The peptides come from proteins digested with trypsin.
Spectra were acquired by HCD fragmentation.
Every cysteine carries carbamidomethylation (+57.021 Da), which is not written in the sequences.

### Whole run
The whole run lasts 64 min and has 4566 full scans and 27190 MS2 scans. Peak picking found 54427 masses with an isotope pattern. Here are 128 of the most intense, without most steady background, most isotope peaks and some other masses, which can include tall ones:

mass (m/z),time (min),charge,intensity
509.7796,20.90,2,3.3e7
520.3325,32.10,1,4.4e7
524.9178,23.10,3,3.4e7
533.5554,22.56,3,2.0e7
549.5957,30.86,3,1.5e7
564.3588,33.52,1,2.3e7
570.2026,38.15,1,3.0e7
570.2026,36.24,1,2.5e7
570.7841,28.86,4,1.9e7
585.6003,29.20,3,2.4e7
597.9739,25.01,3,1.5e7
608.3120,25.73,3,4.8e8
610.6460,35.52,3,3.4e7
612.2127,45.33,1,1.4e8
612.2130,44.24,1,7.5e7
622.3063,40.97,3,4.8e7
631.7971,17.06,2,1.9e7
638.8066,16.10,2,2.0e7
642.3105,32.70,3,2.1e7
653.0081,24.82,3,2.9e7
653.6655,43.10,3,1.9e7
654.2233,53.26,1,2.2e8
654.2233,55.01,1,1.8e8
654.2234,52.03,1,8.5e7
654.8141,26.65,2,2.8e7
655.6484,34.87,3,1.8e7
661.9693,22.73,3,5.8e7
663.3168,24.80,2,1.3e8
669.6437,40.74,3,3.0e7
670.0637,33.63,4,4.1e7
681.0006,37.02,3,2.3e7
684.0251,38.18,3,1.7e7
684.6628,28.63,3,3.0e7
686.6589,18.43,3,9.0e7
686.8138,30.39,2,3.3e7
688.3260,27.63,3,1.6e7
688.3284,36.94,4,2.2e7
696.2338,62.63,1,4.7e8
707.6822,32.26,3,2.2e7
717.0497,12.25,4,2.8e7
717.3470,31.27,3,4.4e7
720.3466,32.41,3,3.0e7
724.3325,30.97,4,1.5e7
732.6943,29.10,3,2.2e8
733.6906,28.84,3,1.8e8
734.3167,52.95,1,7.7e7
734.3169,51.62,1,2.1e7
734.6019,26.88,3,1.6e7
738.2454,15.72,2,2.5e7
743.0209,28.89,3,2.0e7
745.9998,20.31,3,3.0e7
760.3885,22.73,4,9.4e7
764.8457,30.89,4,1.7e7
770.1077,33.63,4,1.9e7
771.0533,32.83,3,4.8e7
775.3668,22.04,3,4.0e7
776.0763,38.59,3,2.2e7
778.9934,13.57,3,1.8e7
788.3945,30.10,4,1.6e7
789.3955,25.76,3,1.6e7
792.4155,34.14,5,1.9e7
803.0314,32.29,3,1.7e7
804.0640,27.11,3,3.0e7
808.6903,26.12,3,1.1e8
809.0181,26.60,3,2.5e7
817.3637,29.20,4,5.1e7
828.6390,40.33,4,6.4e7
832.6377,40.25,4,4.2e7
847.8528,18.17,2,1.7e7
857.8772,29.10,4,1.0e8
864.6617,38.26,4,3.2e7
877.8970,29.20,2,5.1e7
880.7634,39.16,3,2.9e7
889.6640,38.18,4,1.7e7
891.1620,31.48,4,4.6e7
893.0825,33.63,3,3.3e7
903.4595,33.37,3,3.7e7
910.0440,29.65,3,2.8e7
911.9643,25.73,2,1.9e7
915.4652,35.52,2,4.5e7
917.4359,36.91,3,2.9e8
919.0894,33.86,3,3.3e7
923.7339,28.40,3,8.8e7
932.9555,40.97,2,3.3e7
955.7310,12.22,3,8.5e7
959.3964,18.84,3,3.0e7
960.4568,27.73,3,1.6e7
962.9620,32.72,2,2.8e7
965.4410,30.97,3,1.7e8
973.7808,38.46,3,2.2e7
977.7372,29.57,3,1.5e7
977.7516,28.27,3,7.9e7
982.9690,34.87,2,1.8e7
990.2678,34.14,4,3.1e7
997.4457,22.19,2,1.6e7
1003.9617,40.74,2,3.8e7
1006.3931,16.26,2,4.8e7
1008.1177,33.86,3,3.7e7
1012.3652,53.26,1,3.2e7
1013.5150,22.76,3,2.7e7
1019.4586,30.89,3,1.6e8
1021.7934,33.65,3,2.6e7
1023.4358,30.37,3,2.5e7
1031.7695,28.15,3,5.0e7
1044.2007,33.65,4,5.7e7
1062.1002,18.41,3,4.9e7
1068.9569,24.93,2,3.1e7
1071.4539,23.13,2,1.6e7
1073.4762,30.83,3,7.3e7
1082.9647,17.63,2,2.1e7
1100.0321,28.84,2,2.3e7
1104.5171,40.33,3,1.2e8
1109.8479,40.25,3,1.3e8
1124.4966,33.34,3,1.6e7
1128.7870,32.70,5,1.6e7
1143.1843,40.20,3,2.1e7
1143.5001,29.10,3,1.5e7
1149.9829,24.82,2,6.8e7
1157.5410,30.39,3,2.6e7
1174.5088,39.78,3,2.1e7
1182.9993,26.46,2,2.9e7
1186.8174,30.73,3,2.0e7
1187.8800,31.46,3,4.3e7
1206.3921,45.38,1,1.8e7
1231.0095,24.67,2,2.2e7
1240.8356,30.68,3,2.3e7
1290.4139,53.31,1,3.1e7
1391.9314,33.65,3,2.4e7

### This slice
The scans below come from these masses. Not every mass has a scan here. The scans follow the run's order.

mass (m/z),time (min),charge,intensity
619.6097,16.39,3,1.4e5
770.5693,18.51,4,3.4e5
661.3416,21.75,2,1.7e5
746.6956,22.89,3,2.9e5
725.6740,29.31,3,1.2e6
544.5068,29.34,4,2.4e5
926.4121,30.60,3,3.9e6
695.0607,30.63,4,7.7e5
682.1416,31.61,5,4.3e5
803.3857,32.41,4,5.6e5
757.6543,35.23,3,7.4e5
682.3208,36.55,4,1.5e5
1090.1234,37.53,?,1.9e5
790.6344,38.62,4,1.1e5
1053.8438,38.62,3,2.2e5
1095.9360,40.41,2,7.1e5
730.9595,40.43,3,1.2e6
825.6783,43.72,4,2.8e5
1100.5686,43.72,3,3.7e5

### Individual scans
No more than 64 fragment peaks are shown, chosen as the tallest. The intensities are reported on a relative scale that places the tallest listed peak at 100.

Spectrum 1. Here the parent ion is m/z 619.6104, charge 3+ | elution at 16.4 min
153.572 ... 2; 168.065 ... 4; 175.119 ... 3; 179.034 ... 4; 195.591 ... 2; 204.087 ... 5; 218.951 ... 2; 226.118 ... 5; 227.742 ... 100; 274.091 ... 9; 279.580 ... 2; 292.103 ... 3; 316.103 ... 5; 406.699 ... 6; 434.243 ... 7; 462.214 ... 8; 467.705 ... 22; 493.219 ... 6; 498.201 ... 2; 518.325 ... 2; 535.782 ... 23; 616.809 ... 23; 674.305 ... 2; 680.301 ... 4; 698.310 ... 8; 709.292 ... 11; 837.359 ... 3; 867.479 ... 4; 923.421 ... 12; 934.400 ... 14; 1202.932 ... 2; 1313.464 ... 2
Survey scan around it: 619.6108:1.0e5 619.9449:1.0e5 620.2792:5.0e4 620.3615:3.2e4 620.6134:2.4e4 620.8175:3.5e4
Shortlist:
1. VESHASSPQPQSEGTCR, probability 90%
Matched peaks: 175.119 (y1) | 462.214 (b9(2+)) | 467.705 (y8(2+)) | 493.219 (y4) | 680.301 (b7-H2O) | 698.310 (b7) | 709.292 (y6) | 837.359 (y7) | 923.421 (b9) | 934.400 (y8)

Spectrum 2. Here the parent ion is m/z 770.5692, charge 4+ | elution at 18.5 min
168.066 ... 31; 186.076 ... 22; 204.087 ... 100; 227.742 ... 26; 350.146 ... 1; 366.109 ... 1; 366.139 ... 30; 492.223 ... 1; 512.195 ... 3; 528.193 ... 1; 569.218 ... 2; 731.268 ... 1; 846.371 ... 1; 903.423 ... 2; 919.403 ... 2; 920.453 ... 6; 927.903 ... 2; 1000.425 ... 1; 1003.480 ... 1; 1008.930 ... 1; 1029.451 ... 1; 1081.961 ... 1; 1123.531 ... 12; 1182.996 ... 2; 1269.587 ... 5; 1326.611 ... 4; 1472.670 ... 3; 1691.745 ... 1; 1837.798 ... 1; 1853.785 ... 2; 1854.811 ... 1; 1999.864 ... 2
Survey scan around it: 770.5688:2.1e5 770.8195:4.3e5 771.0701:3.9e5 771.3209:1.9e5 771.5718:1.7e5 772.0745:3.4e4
Shortlist: not identified

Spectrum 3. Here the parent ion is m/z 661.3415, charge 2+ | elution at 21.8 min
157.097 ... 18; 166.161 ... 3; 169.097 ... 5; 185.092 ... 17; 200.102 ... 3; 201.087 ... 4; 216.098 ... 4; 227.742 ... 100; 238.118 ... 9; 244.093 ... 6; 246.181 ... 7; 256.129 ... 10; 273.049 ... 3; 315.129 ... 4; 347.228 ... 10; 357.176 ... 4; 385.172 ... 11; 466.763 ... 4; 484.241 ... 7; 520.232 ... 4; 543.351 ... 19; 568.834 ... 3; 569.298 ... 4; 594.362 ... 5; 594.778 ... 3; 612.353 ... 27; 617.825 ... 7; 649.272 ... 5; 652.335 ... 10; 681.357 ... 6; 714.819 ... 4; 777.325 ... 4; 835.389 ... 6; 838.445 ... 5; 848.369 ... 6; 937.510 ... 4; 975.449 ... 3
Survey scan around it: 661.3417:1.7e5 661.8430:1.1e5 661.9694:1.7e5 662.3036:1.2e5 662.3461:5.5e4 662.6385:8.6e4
Shortlist:
1. SPAEVKS(ph)PVTVK, probability 98%
Matched peaks: 157.097 (a2) | 169.097 (PA internal) | 185.092 (b2) | 201.087 (AE internal) | 238.118 (b3-H2O) | 246.181 (y2) | 256.129 (b3) | 347.228 (y3) | 357.176 (a4) | 385.172 (b4) | 484.241 (b5) | 543.351 (y5) | 568.834 (y11-H3PO4(2+)) | 569.298 (y10(2+)) | 612.353 (prec-H3PO4(2+)) | 617.825 (y11(2+)) | 652.335 (prec-H2O(2+)) | 681.357 (b7-H3PO4) | 838.445 (y7) | 937.510 (y8) | 975.449 (b9)

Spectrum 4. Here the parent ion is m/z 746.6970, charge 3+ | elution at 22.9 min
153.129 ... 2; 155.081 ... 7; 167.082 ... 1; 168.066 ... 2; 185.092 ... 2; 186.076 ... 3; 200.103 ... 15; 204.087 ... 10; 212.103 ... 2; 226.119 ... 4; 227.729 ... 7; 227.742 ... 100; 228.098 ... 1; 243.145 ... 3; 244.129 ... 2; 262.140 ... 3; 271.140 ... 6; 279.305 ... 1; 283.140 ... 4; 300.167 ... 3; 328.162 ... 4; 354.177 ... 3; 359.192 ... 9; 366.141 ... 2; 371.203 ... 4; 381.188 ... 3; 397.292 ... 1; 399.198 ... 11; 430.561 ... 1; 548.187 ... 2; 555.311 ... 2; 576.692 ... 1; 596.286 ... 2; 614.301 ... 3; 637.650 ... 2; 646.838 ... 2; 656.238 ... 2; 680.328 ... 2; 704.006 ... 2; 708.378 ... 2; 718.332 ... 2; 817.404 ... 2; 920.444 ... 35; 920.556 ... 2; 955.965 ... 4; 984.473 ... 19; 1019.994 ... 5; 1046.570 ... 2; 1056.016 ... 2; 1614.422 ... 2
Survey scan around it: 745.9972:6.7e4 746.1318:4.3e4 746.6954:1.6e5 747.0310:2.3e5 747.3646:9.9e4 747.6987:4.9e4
Shortlist:
1. GAAAGAPSSSGAHGVSGVVSGGSAPDK, probability 90%
Matched peaks: 200.103 (b3) | 226.119 (GAP internal) | 243.145 (a4) | 244.129 (y2-H2O) | 262.140 (y2) | 271.140 (b4) | 300.167 (a5) | 328.162 (b5) | 359.192 (y3) | 371.203 (a6) | 381.188 (b6-H2O) | 399.198 (b6) | 680.328 (y24(3+)) | 704.006 (y25(3+)) | 718.332 (y8) | 817.404 (y9) | 920.444 (y21(2+)) | 955.965 (y22(2+)) | 984.473 (y23(2+)) | 1019.994 (y24(2+))

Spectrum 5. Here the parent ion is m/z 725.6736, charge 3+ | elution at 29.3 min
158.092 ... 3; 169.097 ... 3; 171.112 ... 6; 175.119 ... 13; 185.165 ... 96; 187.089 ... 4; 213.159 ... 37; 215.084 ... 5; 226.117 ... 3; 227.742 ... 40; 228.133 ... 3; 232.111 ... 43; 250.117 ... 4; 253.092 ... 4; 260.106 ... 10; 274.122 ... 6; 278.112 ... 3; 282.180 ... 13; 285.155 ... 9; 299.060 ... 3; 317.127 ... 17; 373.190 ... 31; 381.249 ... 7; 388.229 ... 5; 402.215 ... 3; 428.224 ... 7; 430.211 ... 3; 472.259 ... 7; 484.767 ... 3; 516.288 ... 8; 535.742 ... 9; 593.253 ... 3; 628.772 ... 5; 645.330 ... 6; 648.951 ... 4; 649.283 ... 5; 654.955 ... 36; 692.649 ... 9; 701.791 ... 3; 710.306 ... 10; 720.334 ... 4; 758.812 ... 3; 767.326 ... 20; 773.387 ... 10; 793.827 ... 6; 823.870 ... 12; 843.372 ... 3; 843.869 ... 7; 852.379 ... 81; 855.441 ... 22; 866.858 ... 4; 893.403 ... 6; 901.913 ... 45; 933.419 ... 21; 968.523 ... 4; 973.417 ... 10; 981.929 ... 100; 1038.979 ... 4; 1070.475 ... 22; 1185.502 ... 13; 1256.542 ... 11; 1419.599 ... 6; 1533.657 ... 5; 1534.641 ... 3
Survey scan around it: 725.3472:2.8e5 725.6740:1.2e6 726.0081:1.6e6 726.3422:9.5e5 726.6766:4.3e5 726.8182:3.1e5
Shortlist:
1. VICVGLNYADHCQEQNVR, probability 99%
Matched peaks: 158.092 (y1-NH3) | 171.112 (GL internal) | 175.119 (y1) | 185.165 (a2) | 213.159 (b2) | 228.133 (LN internal) | 232.111 (CV-CO internal) | 250.117 (NY-CO internal) | 253.092 (DH internal) | 260.106 (CV internal) | 274.122 (IC internal) | 278.112 (NY internal) | 285.155 (GLN internal) | 317.127 (CVG internal) | 373.190 (b3) | 388.229 (y3) | 430.211 (ICVG internal) | 472.259 (b4) | 516.288 (y4) | 535.742 (y8(2+)) | 593.253 (y9(2+)) | 628.772 (y10(2+)) | 645.330 (y5) | 654.955 (y16(3+)) | 692.649 (y17(3+)) | 701.791 (y11-NH3(2+)) | 710.306 (y11(2+)) | 758.812 (y12-NH3(2+)) | 767.326 (y12(2+)) | 773.387 (y6) | 823.870 (y13(2+)) | 843.372 (y14-H2O(2+)) | 843.869 (y14-NH3(2+)) | 852.379 (y14(2+)) | 893.403 (y15-NH3(2+)) | 901.913 (y15(2+)) | 933.419 (y7) | 973.417 (y16-NH3(2+)) | 981.929 (y16(2+)) | 1070.475 (y8) | 1185.502 (y9) | 1256.542 (y10) | 1419.599 (y11) | 1533.657 (y12)

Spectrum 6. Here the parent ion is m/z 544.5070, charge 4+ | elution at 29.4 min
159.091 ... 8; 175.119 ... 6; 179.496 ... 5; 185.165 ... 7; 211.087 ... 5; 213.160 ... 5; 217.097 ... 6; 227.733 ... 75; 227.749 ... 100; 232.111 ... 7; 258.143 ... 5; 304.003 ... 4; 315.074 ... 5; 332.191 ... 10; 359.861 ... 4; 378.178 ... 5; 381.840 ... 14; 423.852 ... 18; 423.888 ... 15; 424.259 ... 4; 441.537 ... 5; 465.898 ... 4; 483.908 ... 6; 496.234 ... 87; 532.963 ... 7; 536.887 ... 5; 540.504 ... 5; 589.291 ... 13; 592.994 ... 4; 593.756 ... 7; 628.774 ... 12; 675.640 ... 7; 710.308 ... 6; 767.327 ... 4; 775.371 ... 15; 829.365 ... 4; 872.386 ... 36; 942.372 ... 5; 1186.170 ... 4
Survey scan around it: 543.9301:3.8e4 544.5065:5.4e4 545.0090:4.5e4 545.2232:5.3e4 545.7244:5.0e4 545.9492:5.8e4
Same neutral mass as scan 5, at another charge and at about the same time. Shared peaks include scan 5's b2, y1, y10(2+), y11(2+) and y12(2+).
Shortlist:
1. VICVGLNYADHCQEQNVR, probability 90%
Matched peaks: 175.119 (y1) | 185.165 (a2) | 213.160 (b2) | 628.774 (y10(2+)) | 710.308 (y11(2+)) | 767.327 (y12(2+))

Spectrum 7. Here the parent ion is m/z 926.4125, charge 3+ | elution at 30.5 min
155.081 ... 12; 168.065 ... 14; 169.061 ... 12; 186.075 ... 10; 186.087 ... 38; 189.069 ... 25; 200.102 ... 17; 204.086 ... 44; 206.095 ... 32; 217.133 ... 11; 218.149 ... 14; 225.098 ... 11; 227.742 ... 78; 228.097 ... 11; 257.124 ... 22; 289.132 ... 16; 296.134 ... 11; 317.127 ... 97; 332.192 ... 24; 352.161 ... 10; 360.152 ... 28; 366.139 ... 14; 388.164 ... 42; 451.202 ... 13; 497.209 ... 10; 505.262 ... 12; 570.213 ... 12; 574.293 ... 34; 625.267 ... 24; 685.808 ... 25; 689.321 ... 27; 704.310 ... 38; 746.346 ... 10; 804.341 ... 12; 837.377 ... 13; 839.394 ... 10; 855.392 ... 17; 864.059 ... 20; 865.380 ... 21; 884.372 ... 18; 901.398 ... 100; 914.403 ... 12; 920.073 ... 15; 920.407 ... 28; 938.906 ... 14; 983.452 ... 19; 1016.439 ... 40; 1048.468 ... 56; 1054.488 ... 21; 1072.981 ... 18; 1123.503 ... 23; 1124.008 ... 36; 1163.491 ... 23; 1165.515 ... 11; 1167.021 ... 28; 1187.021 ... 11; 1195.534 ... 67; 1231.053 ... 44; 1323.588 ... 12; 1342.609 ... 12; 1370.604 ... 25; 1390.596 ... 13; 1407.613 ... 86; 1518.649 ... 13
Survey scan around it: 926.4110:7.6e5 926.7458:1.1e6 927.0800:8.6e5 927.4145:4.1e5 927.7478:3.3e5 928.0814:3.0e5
Shortlist:
1. MGQAGSTISNSHAQPFDFPDDNQNAK, probability 99%
Matched peaks: 186.087 (GQ internal) | 189.069 (b2) | 200.102 (QA internal) | 218.149 (y2) | 225.098 (SH internal) | 257.124 (GQA internal) | 289.132 (a3) | 296.134 (SHA internal) | 317.127 (b3) | 332.192 (y3) | 360.152 (PFD internal) | 388.164 (b4) | 451.202 (y8(2+)) | 570.213 (PDDNQ internal) | 574.293 (y5) | 685.808 (b14(2+)) | 689.321 (y6) | 704.310 (y12(2+)) | 746.346 (b8) | 804.341 (y7) | 865.380 (b17(2+)) | 884.372 (y8-NH3) | 901.398 (y8) | 920.407 (prec-H2O(3+)) | 938.906 (b18(2+)) | 1016.439 (y18(2+)) | 1048.468 (y9) | 1072.981 (y19(2+)) | 1123.503 (y20(2+)) | 1124.008 (y20(2+) 13C) | 1163.491 (y10) | 1167.021 (y21(2+)) | 1187.021 (y22-NH3(2+)) | 1195.534 (y22(2+)) | 1231.053 (y23(2+)) | 1323.588 (y25(2+)) | 1342.609 (a14) | 1370.604 (b14) | 1390.596 (y12-NH3) | 1407.613 (y12) | 1518.649 (y13-NH3)

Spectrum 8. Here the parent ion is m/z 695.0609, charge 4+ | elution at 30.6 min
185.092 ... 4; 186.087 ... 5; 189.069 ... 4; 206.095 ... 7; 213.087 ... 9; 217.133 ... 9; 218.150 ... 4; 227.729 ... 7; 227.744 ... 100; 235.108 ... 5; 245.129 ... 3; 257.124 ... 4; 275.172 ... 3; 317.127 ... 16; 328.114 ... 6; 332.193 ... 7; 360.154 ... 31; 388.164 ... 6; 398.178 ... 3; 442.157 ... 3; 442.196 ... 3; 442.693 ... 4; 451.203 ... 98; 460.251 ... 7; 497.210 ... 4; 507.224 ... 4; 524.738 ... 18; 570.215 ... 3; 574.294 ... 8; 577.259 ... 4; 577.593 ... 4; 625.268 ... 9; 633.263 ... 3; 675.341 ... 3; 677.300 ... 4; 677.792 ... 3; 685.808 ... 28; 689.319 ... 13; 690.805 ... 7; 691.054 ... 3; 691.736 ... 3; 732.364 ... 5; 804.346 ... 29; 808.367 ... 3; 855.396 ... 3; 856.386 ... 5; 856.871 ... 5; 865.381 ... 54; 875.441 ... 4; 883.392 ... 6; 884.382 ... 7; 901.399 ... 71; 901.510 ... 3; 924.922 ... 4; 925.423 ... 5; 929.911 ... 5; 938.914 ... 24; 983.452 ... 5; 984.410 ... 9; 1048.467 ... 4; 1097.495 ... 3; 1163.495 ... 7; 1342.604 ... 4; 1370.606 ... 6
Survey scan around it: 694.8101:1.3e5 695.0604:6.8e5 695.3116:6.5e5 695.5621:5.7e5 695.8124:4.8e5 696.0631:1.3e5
Same neutral mass as scan 7, at another charge and at about the same time. Recurring here: that scan's y3, y5, y6, y7, y8, y8(2+), y9 and y10.
Shortlist:
1. MGQAGSTISNSHAQPFDFPDDNQNAK, probability 99%
Matched peaks: 185.092 (PD-CO internal) | 186.087 (GQ internal) | 189.069 (b2) | 213.087 (PD internal) | 217.133 (PF-CO internal) | 218.150 (y2) | 245.129 (PF internal) | 257.124 (GQA internal) | 317.127 (b3) | 328.114 (PDD internal) | 332.193 (y3) | 360.154 (PFD internal) | 388.164 (b4) | 442.157 (PDDN internal) | 442.196 (y8-H2O(2+)) | 442.693 (y8-NH3(2+)) | 451.203 (y8(2+)) | 460.251 (y4) | 507.224 (PFDF internal) | 524.738 (y9(2+)) | 570.215 (PDDNQ internal) | 574.294 (y5) | 577.259 (b12-H2O(2+)) | 633.263 (b7) | 677.300 (b14-NH3(2+)) | 685.808 (b14(2+)) | 689.319 (y6) | 690.805 (prec-NH3(4+)) | 691.054 (prec-NH3(4+) 13C) | 804.346 (y7) | 856.871 (b17-NH3(2+)) | 865.381 (b17(2+)) | 883.392 (y8-H2O) | 901.399 (y8) | 929.911 (b18-H2O(2+)) | 938.914 (b18(2+)) | 1048.467 (y9) | 1163.495 (y10) | 1370.606 (b14)

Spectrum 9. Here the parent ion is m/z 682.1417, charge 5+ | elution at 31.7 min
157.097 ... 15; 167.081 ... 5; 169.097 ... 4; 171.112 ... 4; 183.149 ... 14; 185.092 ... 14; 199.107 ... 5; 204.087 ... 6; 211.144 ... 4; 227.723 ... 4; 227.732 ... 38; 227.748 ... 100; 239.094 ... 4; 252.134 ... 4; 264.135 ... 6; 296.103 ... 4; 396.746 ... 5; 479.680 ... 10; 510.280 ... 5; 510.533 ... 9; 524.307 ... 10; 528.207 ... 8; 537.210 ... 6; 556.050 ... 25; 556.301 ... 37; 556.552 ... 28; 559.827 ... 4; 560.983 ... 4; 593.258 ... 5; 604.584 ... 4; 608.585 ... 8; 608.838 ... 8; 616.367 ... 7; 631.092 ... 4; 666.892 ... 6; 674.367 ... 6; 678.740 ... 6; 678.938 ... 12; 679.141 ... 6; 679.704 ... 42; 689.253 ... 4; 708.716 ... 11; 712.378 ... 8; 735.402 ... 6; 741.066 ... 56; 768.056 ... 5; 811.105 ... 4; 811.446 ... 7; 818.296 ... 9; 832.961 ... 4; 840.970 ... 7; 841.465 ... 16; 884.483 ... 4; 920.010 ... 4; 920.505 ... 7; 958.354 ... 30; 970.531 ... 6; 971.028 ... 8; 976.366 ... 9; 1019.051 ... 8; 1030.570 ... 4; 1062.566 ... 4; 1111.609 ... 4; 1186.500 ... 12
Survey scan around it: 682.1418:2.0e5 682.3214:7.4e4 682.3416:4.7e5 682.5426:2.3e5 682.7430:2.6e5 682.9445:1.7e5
Shortlist:
1. TPS(ph)PPEEASPLPSPTASPNHTLAPASPAPVRPR, probability 90%
Matched peaks: 171.112 (a2) | 199.107 (b2) | 396.746 (y7(2+)) | 524.307 (y10(2+)) | 559.827 (y11(2+)) | 560.983 (y16(3+)) | 616.367 (y12(2+)) | 666.892 (y13(2+)) | 678.740 (prec-NH3(5+)) | 678.938 (prec-NH3(5+) 13C) | 679.141 (prec-NH3(5+) 13C2) | 679.704 (y20(3+)) | 689.253 (b6) | 708.716 (y21(3+)) | 741.066 (y22(3+)) | 811.105 (y24(3+)) | 811.446 (y24(3+) 13C) | 818.296 (b7) | 840.970 (y16(2+)) | 884.483 (y17(2+)) | 920.010 (y18(2+)) | 920.505 (y18(2+) 13C) | 958.354 (b9-H2O) | 970.531 (y19(2+)) | 971.028 (y19(2+) 13C) | 976.366 (b9) | 1019.051 (y20(2+)) | 1030.570 (y10-NH3) | 1062.566 (y21(2+)) | 1186.500 (b11)

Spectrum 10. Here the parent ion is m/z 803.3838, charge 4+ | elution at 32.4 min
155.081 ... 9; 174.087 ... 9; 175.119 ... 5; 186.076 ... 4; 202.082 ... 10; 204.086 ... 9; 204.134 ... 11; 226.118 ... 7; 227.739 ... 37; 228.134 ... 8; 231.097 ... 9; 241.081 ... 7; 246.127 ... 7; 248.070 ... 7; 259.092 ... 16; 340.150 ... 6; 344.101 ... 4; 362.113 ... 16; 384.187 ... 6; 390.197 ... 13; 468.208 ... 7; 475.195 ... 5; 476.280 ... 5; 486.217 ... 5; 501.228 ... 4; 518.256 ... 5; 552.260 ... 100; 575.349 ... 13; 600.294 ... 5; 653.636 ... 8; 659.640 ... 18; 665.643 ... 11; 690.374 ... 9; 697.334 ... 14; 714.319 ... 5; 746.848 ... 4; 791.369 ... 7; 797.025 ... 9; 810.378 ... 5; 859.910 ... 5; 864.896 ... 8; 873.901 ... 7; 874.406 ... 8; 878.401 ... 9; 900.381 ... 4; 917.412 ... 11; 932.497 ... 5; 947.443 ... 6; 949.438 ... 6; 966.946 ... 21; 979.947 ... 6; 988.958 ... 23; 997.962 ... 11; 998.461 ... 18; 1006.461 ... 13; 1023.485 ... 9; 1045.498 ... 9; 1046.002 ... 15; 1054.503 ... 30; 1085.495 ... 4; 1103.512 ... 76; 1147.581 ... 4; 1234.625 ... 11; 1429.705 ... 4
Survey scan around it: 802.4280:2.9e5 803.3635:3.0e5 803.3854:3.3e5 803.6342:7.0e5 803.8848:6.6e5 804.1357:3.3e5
Shortlist:
1. EEVQITQVHSHEGSGQFTLPGASCLQGEGK, probability 90%
Matched peaks: 155.081 (PG internal) | 204.134 (y2) | 226.118 (PGA internal) | 228.134 (VQ internal) | 231.097 (a2) | 241.081 (b2-H2O) | 248.070 (SC internal) | 259.092 (b2) | 340.150 (b3-H2O) | 390.197 (y4) | 468.208 (b4-H2O) | 486.217 (b4) | 501.228 (y5-NH3) | 518.256 (y5) | 552.260 (y11(2+)) | 600.294 (y12-NH3(2+)) | 665.643 (b18(3+)) | 791.369 (y7) | 859.910 (y17-H2O(2+)) | 864.896 (b16-H2O(2+)) | 873.901 (b16(2+)) | 874.406 (b16(2+) 13C) | 878.401 (y8) | 947.443 (b17(2+)) | 949.438 (y9) | 988.958 (b18-H2O(2+)) | 997.962 (b18(2+)) | 998.461 (b18(2+) 13C) | 1006.461 (y10) | 1045.498 (b19-H2O(2+)) | 1046.002 (b19-H2O(2+) 13C) | 1054.503 (b19(2+)) | 1085.495 (y11-H2O) | 1103.512 (y11)
Likely also present: NSCIVCNMGHSNTEIDVTSLR/3 at m/z 803.03, with 175.119 (y1) | 202.082 (b2) | 362.113 (b3) | 475.195 (b4) | 476.280 (y4) | 575.349 (y5) | 690.374 (y6) | 932.497 (y8) | 1234.625 (y11)

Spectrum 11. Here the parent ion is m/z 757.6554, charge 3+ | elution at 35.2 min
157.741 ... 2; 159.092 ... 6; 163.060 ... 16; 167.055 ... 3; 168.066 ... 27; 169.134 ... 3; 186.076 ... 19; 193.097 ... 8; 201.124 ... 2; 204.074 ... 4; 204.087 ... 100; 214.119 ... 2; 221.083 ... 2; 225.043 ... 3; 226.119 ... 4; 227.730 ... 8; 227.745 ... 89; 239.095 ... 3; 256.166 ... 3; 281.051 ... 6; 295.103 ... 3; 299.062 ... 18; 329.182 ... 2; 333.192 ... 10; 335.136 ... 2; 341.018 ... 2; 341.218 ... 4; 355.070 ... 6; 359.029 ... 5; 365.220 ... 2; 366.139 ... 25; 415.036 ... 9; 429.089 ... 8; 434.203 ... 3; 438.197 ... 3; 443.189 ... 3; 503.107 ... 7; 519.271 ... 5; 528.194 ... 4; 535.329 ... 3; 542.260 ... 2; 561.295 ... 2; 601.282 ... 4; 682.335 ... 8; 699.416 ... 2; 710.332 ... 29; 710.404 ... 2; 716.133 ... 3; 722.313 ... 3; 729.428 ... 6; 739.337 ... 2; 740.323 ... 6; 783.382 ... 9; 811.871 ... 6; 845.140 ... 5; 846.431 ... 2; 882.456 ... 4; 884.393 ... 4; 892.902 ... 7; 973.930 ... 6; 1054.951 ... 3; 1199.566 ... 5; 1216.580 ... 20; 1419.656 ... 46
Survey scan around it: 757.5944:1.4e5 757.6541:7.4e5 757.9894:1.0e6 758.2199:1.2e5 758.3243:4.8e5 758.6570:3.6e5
Shortlist:
1. GYN(HexNAc2Hex4)VTYWWK, probability 90%
Matched peaks: 159.092 (immonium W) | 168.066 (ox HexNAc-2H2O) | 186.076 (ox HexNAc-H2O) | 193.097 (a2) | 201.124 (VT internal) | 204.087 (ox HexNAc) | 214.119 (NV internal) | 333.192 (y2) | 335.136 (b3) | 366.139 (ox HexHexNAc) | 434.203 (b4) | 519.271 (y3) | 528.194 (ox Hex2HexNAc) | 682.335 (y4) | 710.332 (Y1(2+)) | 783.382 (y5) | 811.871 (Y2(2+)) | 882.456 (y6) | 884.393 (b7) | 892.902 (Y3(2+)) | 973.930 (Y4(2+)) | 1054.951 (Y5(2+)) | 1216.580 (Y0) | 1419.656 (Y1)

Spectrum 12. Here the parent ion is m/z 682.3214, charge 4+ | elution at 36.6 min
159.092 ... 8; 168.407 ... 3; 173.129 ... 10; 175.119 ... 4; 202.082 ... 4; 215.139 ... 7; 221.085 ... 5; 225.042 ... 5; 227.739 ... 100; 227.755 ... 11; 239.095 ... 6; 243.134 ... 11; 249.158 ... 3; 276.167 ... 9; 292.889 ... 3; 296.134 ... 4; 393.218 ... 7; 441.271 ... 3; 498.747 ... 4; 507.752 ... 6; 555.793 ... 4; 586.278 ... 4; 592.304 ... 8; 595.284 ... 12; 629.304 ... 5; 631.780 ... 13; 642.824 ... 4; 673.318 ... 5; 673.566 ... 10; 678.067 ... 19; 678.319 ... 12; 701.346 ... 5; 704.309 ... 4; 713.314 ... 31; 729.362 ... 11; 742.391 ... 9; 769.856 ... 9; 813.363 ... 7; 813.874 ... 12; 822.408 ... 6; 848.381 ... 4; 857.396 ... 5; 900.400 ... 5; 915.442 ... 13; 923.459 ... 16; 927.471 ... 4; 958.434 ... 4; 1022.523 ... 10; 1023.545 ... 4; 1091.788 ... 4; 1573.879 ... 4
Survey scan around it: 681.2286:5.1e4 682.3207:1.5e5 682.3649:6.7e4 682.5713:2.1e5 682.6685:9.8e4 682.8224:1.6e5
Shortlist:
1. GTHYGLLANSSSIYSEMWHTQSTR, probability 99%
Matched peaks: 159.092 (immonium W) | 175.119 (y1) | 276.167 (y2) | 296.134 (b3) | 498.747 (b10-H2O(2+)) | 507.752 (b10(2+)) | 586.278 (b12-NH3(2+)) | 592.304 (y5) | 629.304 (b6) | 631.780 (y10(2+)) | 642.824 (b13-NH3(2+)) | 678.067 (prec-NH3(4+)) | 678.319 (prec-NH3(4+) 13C) | 704.309 (y11-H2O(2+)) | 713.314 (y11(2+)) | 729.362 (y6) | 742.391 (b7) | 769.856 (y12(2+)) | 813.363 (y13(2+)) | 848.381 (y14-NH3(2+)) | 900.400 (y15(2+)) | 915.442 (y7) | 927.471 (b9)

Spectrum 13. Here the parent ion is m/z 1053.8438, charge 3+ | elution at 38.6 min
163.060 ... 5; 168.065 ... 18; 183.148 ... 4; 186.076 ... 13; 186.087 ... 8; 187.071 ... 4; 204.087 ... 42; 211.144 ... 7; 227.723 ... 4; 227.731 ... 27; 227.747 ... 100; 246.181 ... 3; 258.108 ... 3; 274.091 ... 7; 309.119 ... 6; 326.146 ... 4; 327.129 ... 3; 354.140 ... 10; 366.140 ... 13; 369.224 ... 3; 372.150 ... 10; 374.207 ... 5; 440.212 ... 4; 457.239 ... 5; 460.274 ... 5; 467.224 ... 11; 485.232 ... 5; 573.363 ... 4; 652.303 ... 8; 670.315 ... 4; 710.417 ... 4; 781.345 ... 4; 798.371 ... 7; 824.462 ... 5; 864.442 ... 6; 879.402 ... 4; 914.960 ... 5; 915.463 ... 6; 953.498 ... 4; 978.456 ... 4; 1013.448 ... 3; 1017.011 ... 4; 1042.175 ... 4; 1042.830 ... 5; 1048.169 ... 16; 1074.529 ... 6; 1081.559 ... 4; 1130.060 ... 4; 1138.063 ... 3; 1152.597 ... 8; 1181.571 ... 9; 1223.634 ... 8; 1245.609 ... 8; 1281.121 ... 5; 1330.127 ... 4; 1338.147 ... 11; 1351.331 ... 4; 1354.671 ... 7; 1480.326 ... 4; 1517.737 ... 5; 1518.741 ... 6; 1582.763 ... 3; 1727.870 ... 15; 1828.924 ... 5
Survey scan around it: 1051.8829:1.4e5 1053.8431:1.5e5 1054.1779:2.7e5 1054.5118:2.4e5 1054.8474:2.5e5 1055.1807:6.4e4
Shortlist:
1. EGANINAQSQNGFTPLYMAAQENHIDVVK, probability 99%
Matched peaks: 187.071 (b2) | 246.181 (y2) | 258.108 (b3) | 354.140 (b4-H2O) | 372.150 (b4) | 374.207 (PLY internal) | 457.239 (a5) | 460.274 (y4) | 467.224 (b5-H2O) | 485.232 (b5) | 573.363 (y5) | 652.303 (b7-H2O) | 670.315 (b7) | 710.417 (y6) | 781.345 (b8-NH3) | 798.371 (b8) | 824.462 (y7) | 864.442 (y15(2+)) | 914.960 (y16(2+)) | 915.463 (y16(2+) 13C) | 953.498 (y8) | 1017.011 (y18(2+)) | 1048.169 (prec-NH3(3+)) | 1081.559 (y9) | 1138.063 (y20(2+)) | 1152.597 (y10) | 1181.571 (y21(2+)) | 1223.634 (y11) | 1245.609 (y22(2+)) | 1281.121 (y23(2+)) | 1338.147 (y24(2+)) | 1354.671 (y12) | 1517.737 (y13) | 1518.741 (y13 13C) | 1727.870 (y15) | 1828.924 (y16)

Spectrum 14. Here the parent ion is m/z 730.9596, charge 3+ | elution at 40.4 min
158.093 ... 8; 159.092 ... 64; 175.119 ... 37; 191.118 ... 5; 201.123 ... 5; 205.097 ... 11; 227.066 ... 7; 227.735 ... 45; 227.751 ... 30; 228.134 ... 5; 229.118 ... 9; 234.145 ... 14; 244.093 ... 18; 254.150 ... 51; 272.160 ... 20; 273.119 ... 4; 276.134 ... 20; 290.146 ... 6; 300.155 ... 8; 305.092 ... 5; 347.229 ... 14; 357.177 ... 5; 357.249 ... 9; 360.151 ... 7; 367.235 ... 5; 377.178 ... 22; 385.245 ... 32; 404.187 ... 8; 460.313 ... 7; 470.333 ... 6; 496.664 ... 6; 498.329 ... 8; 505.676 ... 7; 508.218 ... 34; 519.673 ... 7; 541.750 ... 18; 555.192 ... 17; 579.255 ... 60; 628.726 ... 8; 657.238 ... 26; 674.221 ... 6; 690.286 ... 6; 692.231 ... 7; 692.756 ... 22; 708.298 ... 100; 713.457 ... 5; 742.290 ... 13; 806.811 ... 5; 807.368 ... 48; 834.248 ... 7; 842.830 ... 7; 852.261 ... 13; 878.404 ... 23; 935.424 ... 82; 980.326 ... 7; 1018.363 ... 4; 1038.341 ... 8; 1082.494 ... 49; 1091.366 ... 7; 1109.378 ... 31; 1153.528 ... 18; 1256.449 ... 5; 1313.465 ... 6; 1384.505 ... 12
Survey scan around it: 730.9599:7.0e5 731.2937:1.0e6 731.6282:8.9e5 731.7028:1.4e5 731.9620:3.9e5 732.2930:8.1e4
Shortlist:
1. DQGSCGSCWAFGAVEAMSDR, probability 99%
Matched peaks: 158.093 (y1-NH3) | 159.092 (immonium W) | 175.119 (y1) | 201.123 (VE-CO internal) | 205.097 (FG internal) | 227.066 (b2-NH3) | 228.134 (GAV internal) | 229.118 (VE internal) | 244.093 (b2) | 273.119 (a3) | 276.134 (AFG internal) | 290.146 (y2) | 300.155 (AVE internal) | 305.092 (GSC internal) | 357.177 (GAVE internal) | 360.151 (y3-NH3) | 377.178 (y3) | 404.187 (y7(2+)) | 508.218 (y4) | 541.750 (y10(2+)) | 579.255 (y5) | 674.221 (b7-H2O) | 690.286 (y6-H2O) | 692.231 (b7) | 708.298 (y6) | 807.368 (y7) | 834.248 (b8-H2O) | 852.261 (b8) | 878.404 (y8) | 935.424 (y9) | 1038.341 (b9) | 1082.494 (y10) | 1091.366 (b10-H2O) | 1109.378 (b10) | 1153.528 (y11) | 1256.449 (b11) | 1313.465 (b12) | 1384.505 (b13)

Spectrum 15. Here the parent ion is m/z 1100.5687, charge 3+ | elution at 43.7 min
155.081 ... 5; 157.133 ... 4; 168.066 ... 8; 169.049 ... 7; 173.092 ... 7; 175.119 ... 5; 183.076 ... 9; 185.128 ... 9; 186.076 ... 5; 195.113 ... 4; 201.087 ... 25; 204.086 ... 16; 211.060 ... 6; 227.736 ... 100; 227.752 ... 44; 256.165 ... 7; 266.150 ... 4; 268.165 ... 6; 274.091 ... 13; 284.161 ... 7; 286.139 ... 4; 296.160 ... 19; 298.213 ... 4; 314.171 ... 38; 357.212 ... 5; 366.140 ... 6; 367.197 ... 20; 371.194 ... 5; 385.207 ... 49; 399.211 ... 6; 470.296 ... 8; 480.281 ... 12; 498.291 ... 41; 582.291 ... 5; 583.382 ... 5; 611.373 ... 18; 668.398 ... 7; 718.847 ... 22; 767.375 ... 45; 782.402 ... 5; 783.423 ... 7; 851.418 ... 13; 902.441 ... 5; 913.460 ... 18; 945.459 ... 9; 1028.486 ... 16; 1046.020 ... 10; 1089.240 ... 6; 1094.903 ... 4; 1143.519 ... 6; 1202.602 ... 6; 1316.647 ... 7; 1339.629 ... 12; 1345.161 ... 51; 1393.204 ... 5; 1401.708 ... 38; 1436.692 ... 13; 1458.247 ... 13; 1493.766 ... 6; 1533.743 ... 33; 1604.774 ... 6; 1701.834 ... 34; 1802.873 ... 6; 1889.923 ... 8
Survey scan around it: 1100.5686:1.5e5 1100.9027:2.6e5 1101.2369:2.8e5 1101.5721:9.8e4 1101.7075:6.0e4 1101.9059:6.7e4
Shortlist:
1. EALAIIGDINTVTVSTPAPPPVDDSWLQHSR, probability 99%
Matched peaks: 157.133 (AL-CO internal) | 173.092 (a2) | 175.119 (y1) | 183.076 (b2-H2O) | 185.128 (AL internal) | 195.113 (PP internal) | 201.087 (b2) | 256.165 (ALA internal) | 266.150 (PAP internal) | 286.139 (IGD internal) | 296.160 (b3-H2O) | 298.213 (LAI internal) | 314.171 (b3) | 357.212 (a4) | 367.197 (b4-H2O) | 385.207 (b4) | 399.211 (y3) | 470.296 (a5) | 480.281 (b5-H2O) | 498.291 (b5) | 583.382 (a6) | 611.373 (b6) | 668.398 (b7) | 718.847 (y12(2+)) | 767.375 (y13(2+)) | 783.423 (b8) | 851.418 (y15(2+)) | 913.460 (y7) | 945.459 (y17(2+)) | 1028.486 (y8) | 1143.519 (y9) | 1202.602 (y22(2+)) | 1316.647 (y24(2+)) | 1339.629 (y11) | 1345.161 (y25(2+)) | 1393.204 (y26-NH3(2+)) | 1401.708 (y26(2+)) | 1436.692 (y12) | 1458.247 (y27(2+)) | 1493.766 (y28(2+)) | 1533.743 (y13) | 1604.774 (y14) | 1701.834 (y15) | 1802.873 (y16) | 1889.923 (y17)

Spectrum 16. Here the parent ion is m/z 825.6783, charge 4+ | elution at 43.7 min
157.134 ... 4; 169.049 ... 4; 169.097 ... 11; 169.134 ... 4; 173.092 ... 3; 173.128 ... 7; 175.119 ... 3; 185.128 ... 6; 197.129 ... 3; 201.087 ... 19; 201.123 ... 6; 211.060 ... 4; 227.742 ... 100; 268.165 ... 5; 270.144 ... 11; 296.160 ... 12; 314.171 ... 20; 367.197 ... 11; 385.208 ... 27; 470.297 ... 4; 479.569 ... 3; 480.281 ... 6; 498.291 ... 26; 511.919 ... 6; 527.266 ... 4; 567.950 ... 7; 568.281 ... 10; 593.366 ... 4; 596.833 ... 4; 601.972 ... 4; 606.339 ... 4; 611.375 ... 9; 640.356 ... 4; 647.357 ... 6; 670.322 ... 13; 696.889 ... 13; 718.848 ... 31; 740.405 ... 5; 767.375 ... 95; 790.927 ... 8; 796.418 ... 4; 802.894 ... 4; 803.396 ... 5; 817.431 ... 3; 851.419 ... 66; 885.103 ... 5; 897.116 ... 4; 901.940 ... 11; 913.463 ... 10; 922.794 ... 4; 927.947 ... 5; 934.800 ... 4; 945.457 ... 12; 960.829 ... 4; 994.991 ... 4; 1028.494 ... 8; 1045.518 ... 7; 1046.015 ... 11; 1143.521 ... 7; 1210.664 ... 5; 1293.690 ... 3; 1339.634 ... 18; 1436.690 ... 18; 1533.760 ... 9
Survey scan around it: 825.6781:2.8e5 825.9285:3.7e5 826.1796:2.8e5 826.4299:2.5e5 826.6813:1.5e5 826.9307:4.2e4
Same neutral mass as scan 15, in a different charge state and at about the same time. Recurring here: scan 15's y8, y9, y11, y12, y12(2+), y13(2+), y15(2+) and y17(2+).
Shortlist:
1. EALAIIGDINTVTVSTPAPPPVDDSWLQHSR, probability 99%
Matched peaks: 157.134 (AL-CO internal) | 169.097 (PA internal) | 169.134 (PV-CO internal) | 173.092 (a2) | 173.128 (TV-CO internal) | 175.119 (y1) | 185.128 (AL internal) | 197.129 (PV internal) | 201.087 (b2) | 201.123 (TV internal) | 270.144 (TPA internal) | 296.160 (b3-H2O) | 314.171 (b3) | 367.197 (b4-H2O) | 385.208 (b4) | 470.297 (a5) | 479.569 (y12(3+)) | 480.281 (b5-H2O) | 498.291 (b5) | 511.919 (y13(3+)) | 527.266 (y4) | 567.950 (y15(3+)) | 568.281 (y15(3+) 13C) | 593.366 (b6-H2O) | 611.375 (b6) | 640.356 (y5) | 670.322 (y11(2+)) | 718.848 (y12(2+)) | 767.375 (y13(2+)) | 802.894 (y14(2+)) | 803.396 (y14(2+) 13C) | 851.419 (y15(2+)) | 897.116 (y25(3+)) | 901.940 (y16(2+)) | 913.463 (y7) | 934.800 (y26(3+)) | 945.457 (y17(2+)) | 994.991 (y18(2+)) | 1028.494 (y8) | 1045.518 (y19(2+)) | 1046.015 (y19(2+) 13C) | 1143.521 (y9) | 1210.664 (b12) | 1339.634 (y11) | 1436.690 (y12)

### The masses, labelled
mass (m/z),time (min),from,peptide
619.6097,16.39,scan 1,VESHASSPQPQSEGTCR
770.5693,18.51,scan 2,no label
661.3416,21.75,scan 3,SPAEVKS(ph)PVTVK
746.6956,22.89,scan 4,GAAAGAPSSSGAHGVSGVVSGGSAPDK
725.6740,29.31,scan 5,VICVGLNYADHCQEQNVR
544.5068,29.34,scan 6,VICVGLNYADHCQEQNVR
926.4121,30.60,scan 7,MGQAGSTISNSHAQPFDFPDDNQNAK
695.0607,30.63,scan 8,MGQAGSTISNSHAQPFDFPDDNQNAK
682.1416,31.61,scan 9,TPS(ph)PPEEASPLPSPTASPNHTLAPASPAPVRPR
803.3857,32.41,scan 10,EEVQITQVHSHEGSGQFTLPGASCLQGEGK
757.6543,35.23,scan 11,GYN(HexNAc2Hex4)VTYWWK
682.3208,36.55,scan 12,GTHYGLLANSSSIYSEMWHTQSTR
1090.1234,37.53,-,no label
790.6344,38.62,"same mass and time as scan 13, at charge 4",EGANINAQSQNGFTPLYMAAQENHIDVVK
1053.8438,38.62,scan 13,EGANINAQSQNGFTPLYMAAQENHIDVVK
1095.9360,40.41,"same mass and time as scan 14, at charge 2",DQGSCGSCWAFGAVEAMSDR
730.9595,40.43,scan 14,DQGSCGSCWAFGAVEAMSDR
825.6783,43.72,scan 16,EALAIIGDINTVTVSTPAPPPVDDSWLQHSR
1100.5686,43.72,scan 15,EALAIIGDINTVTVSTPAPPPVDDSWLQHSR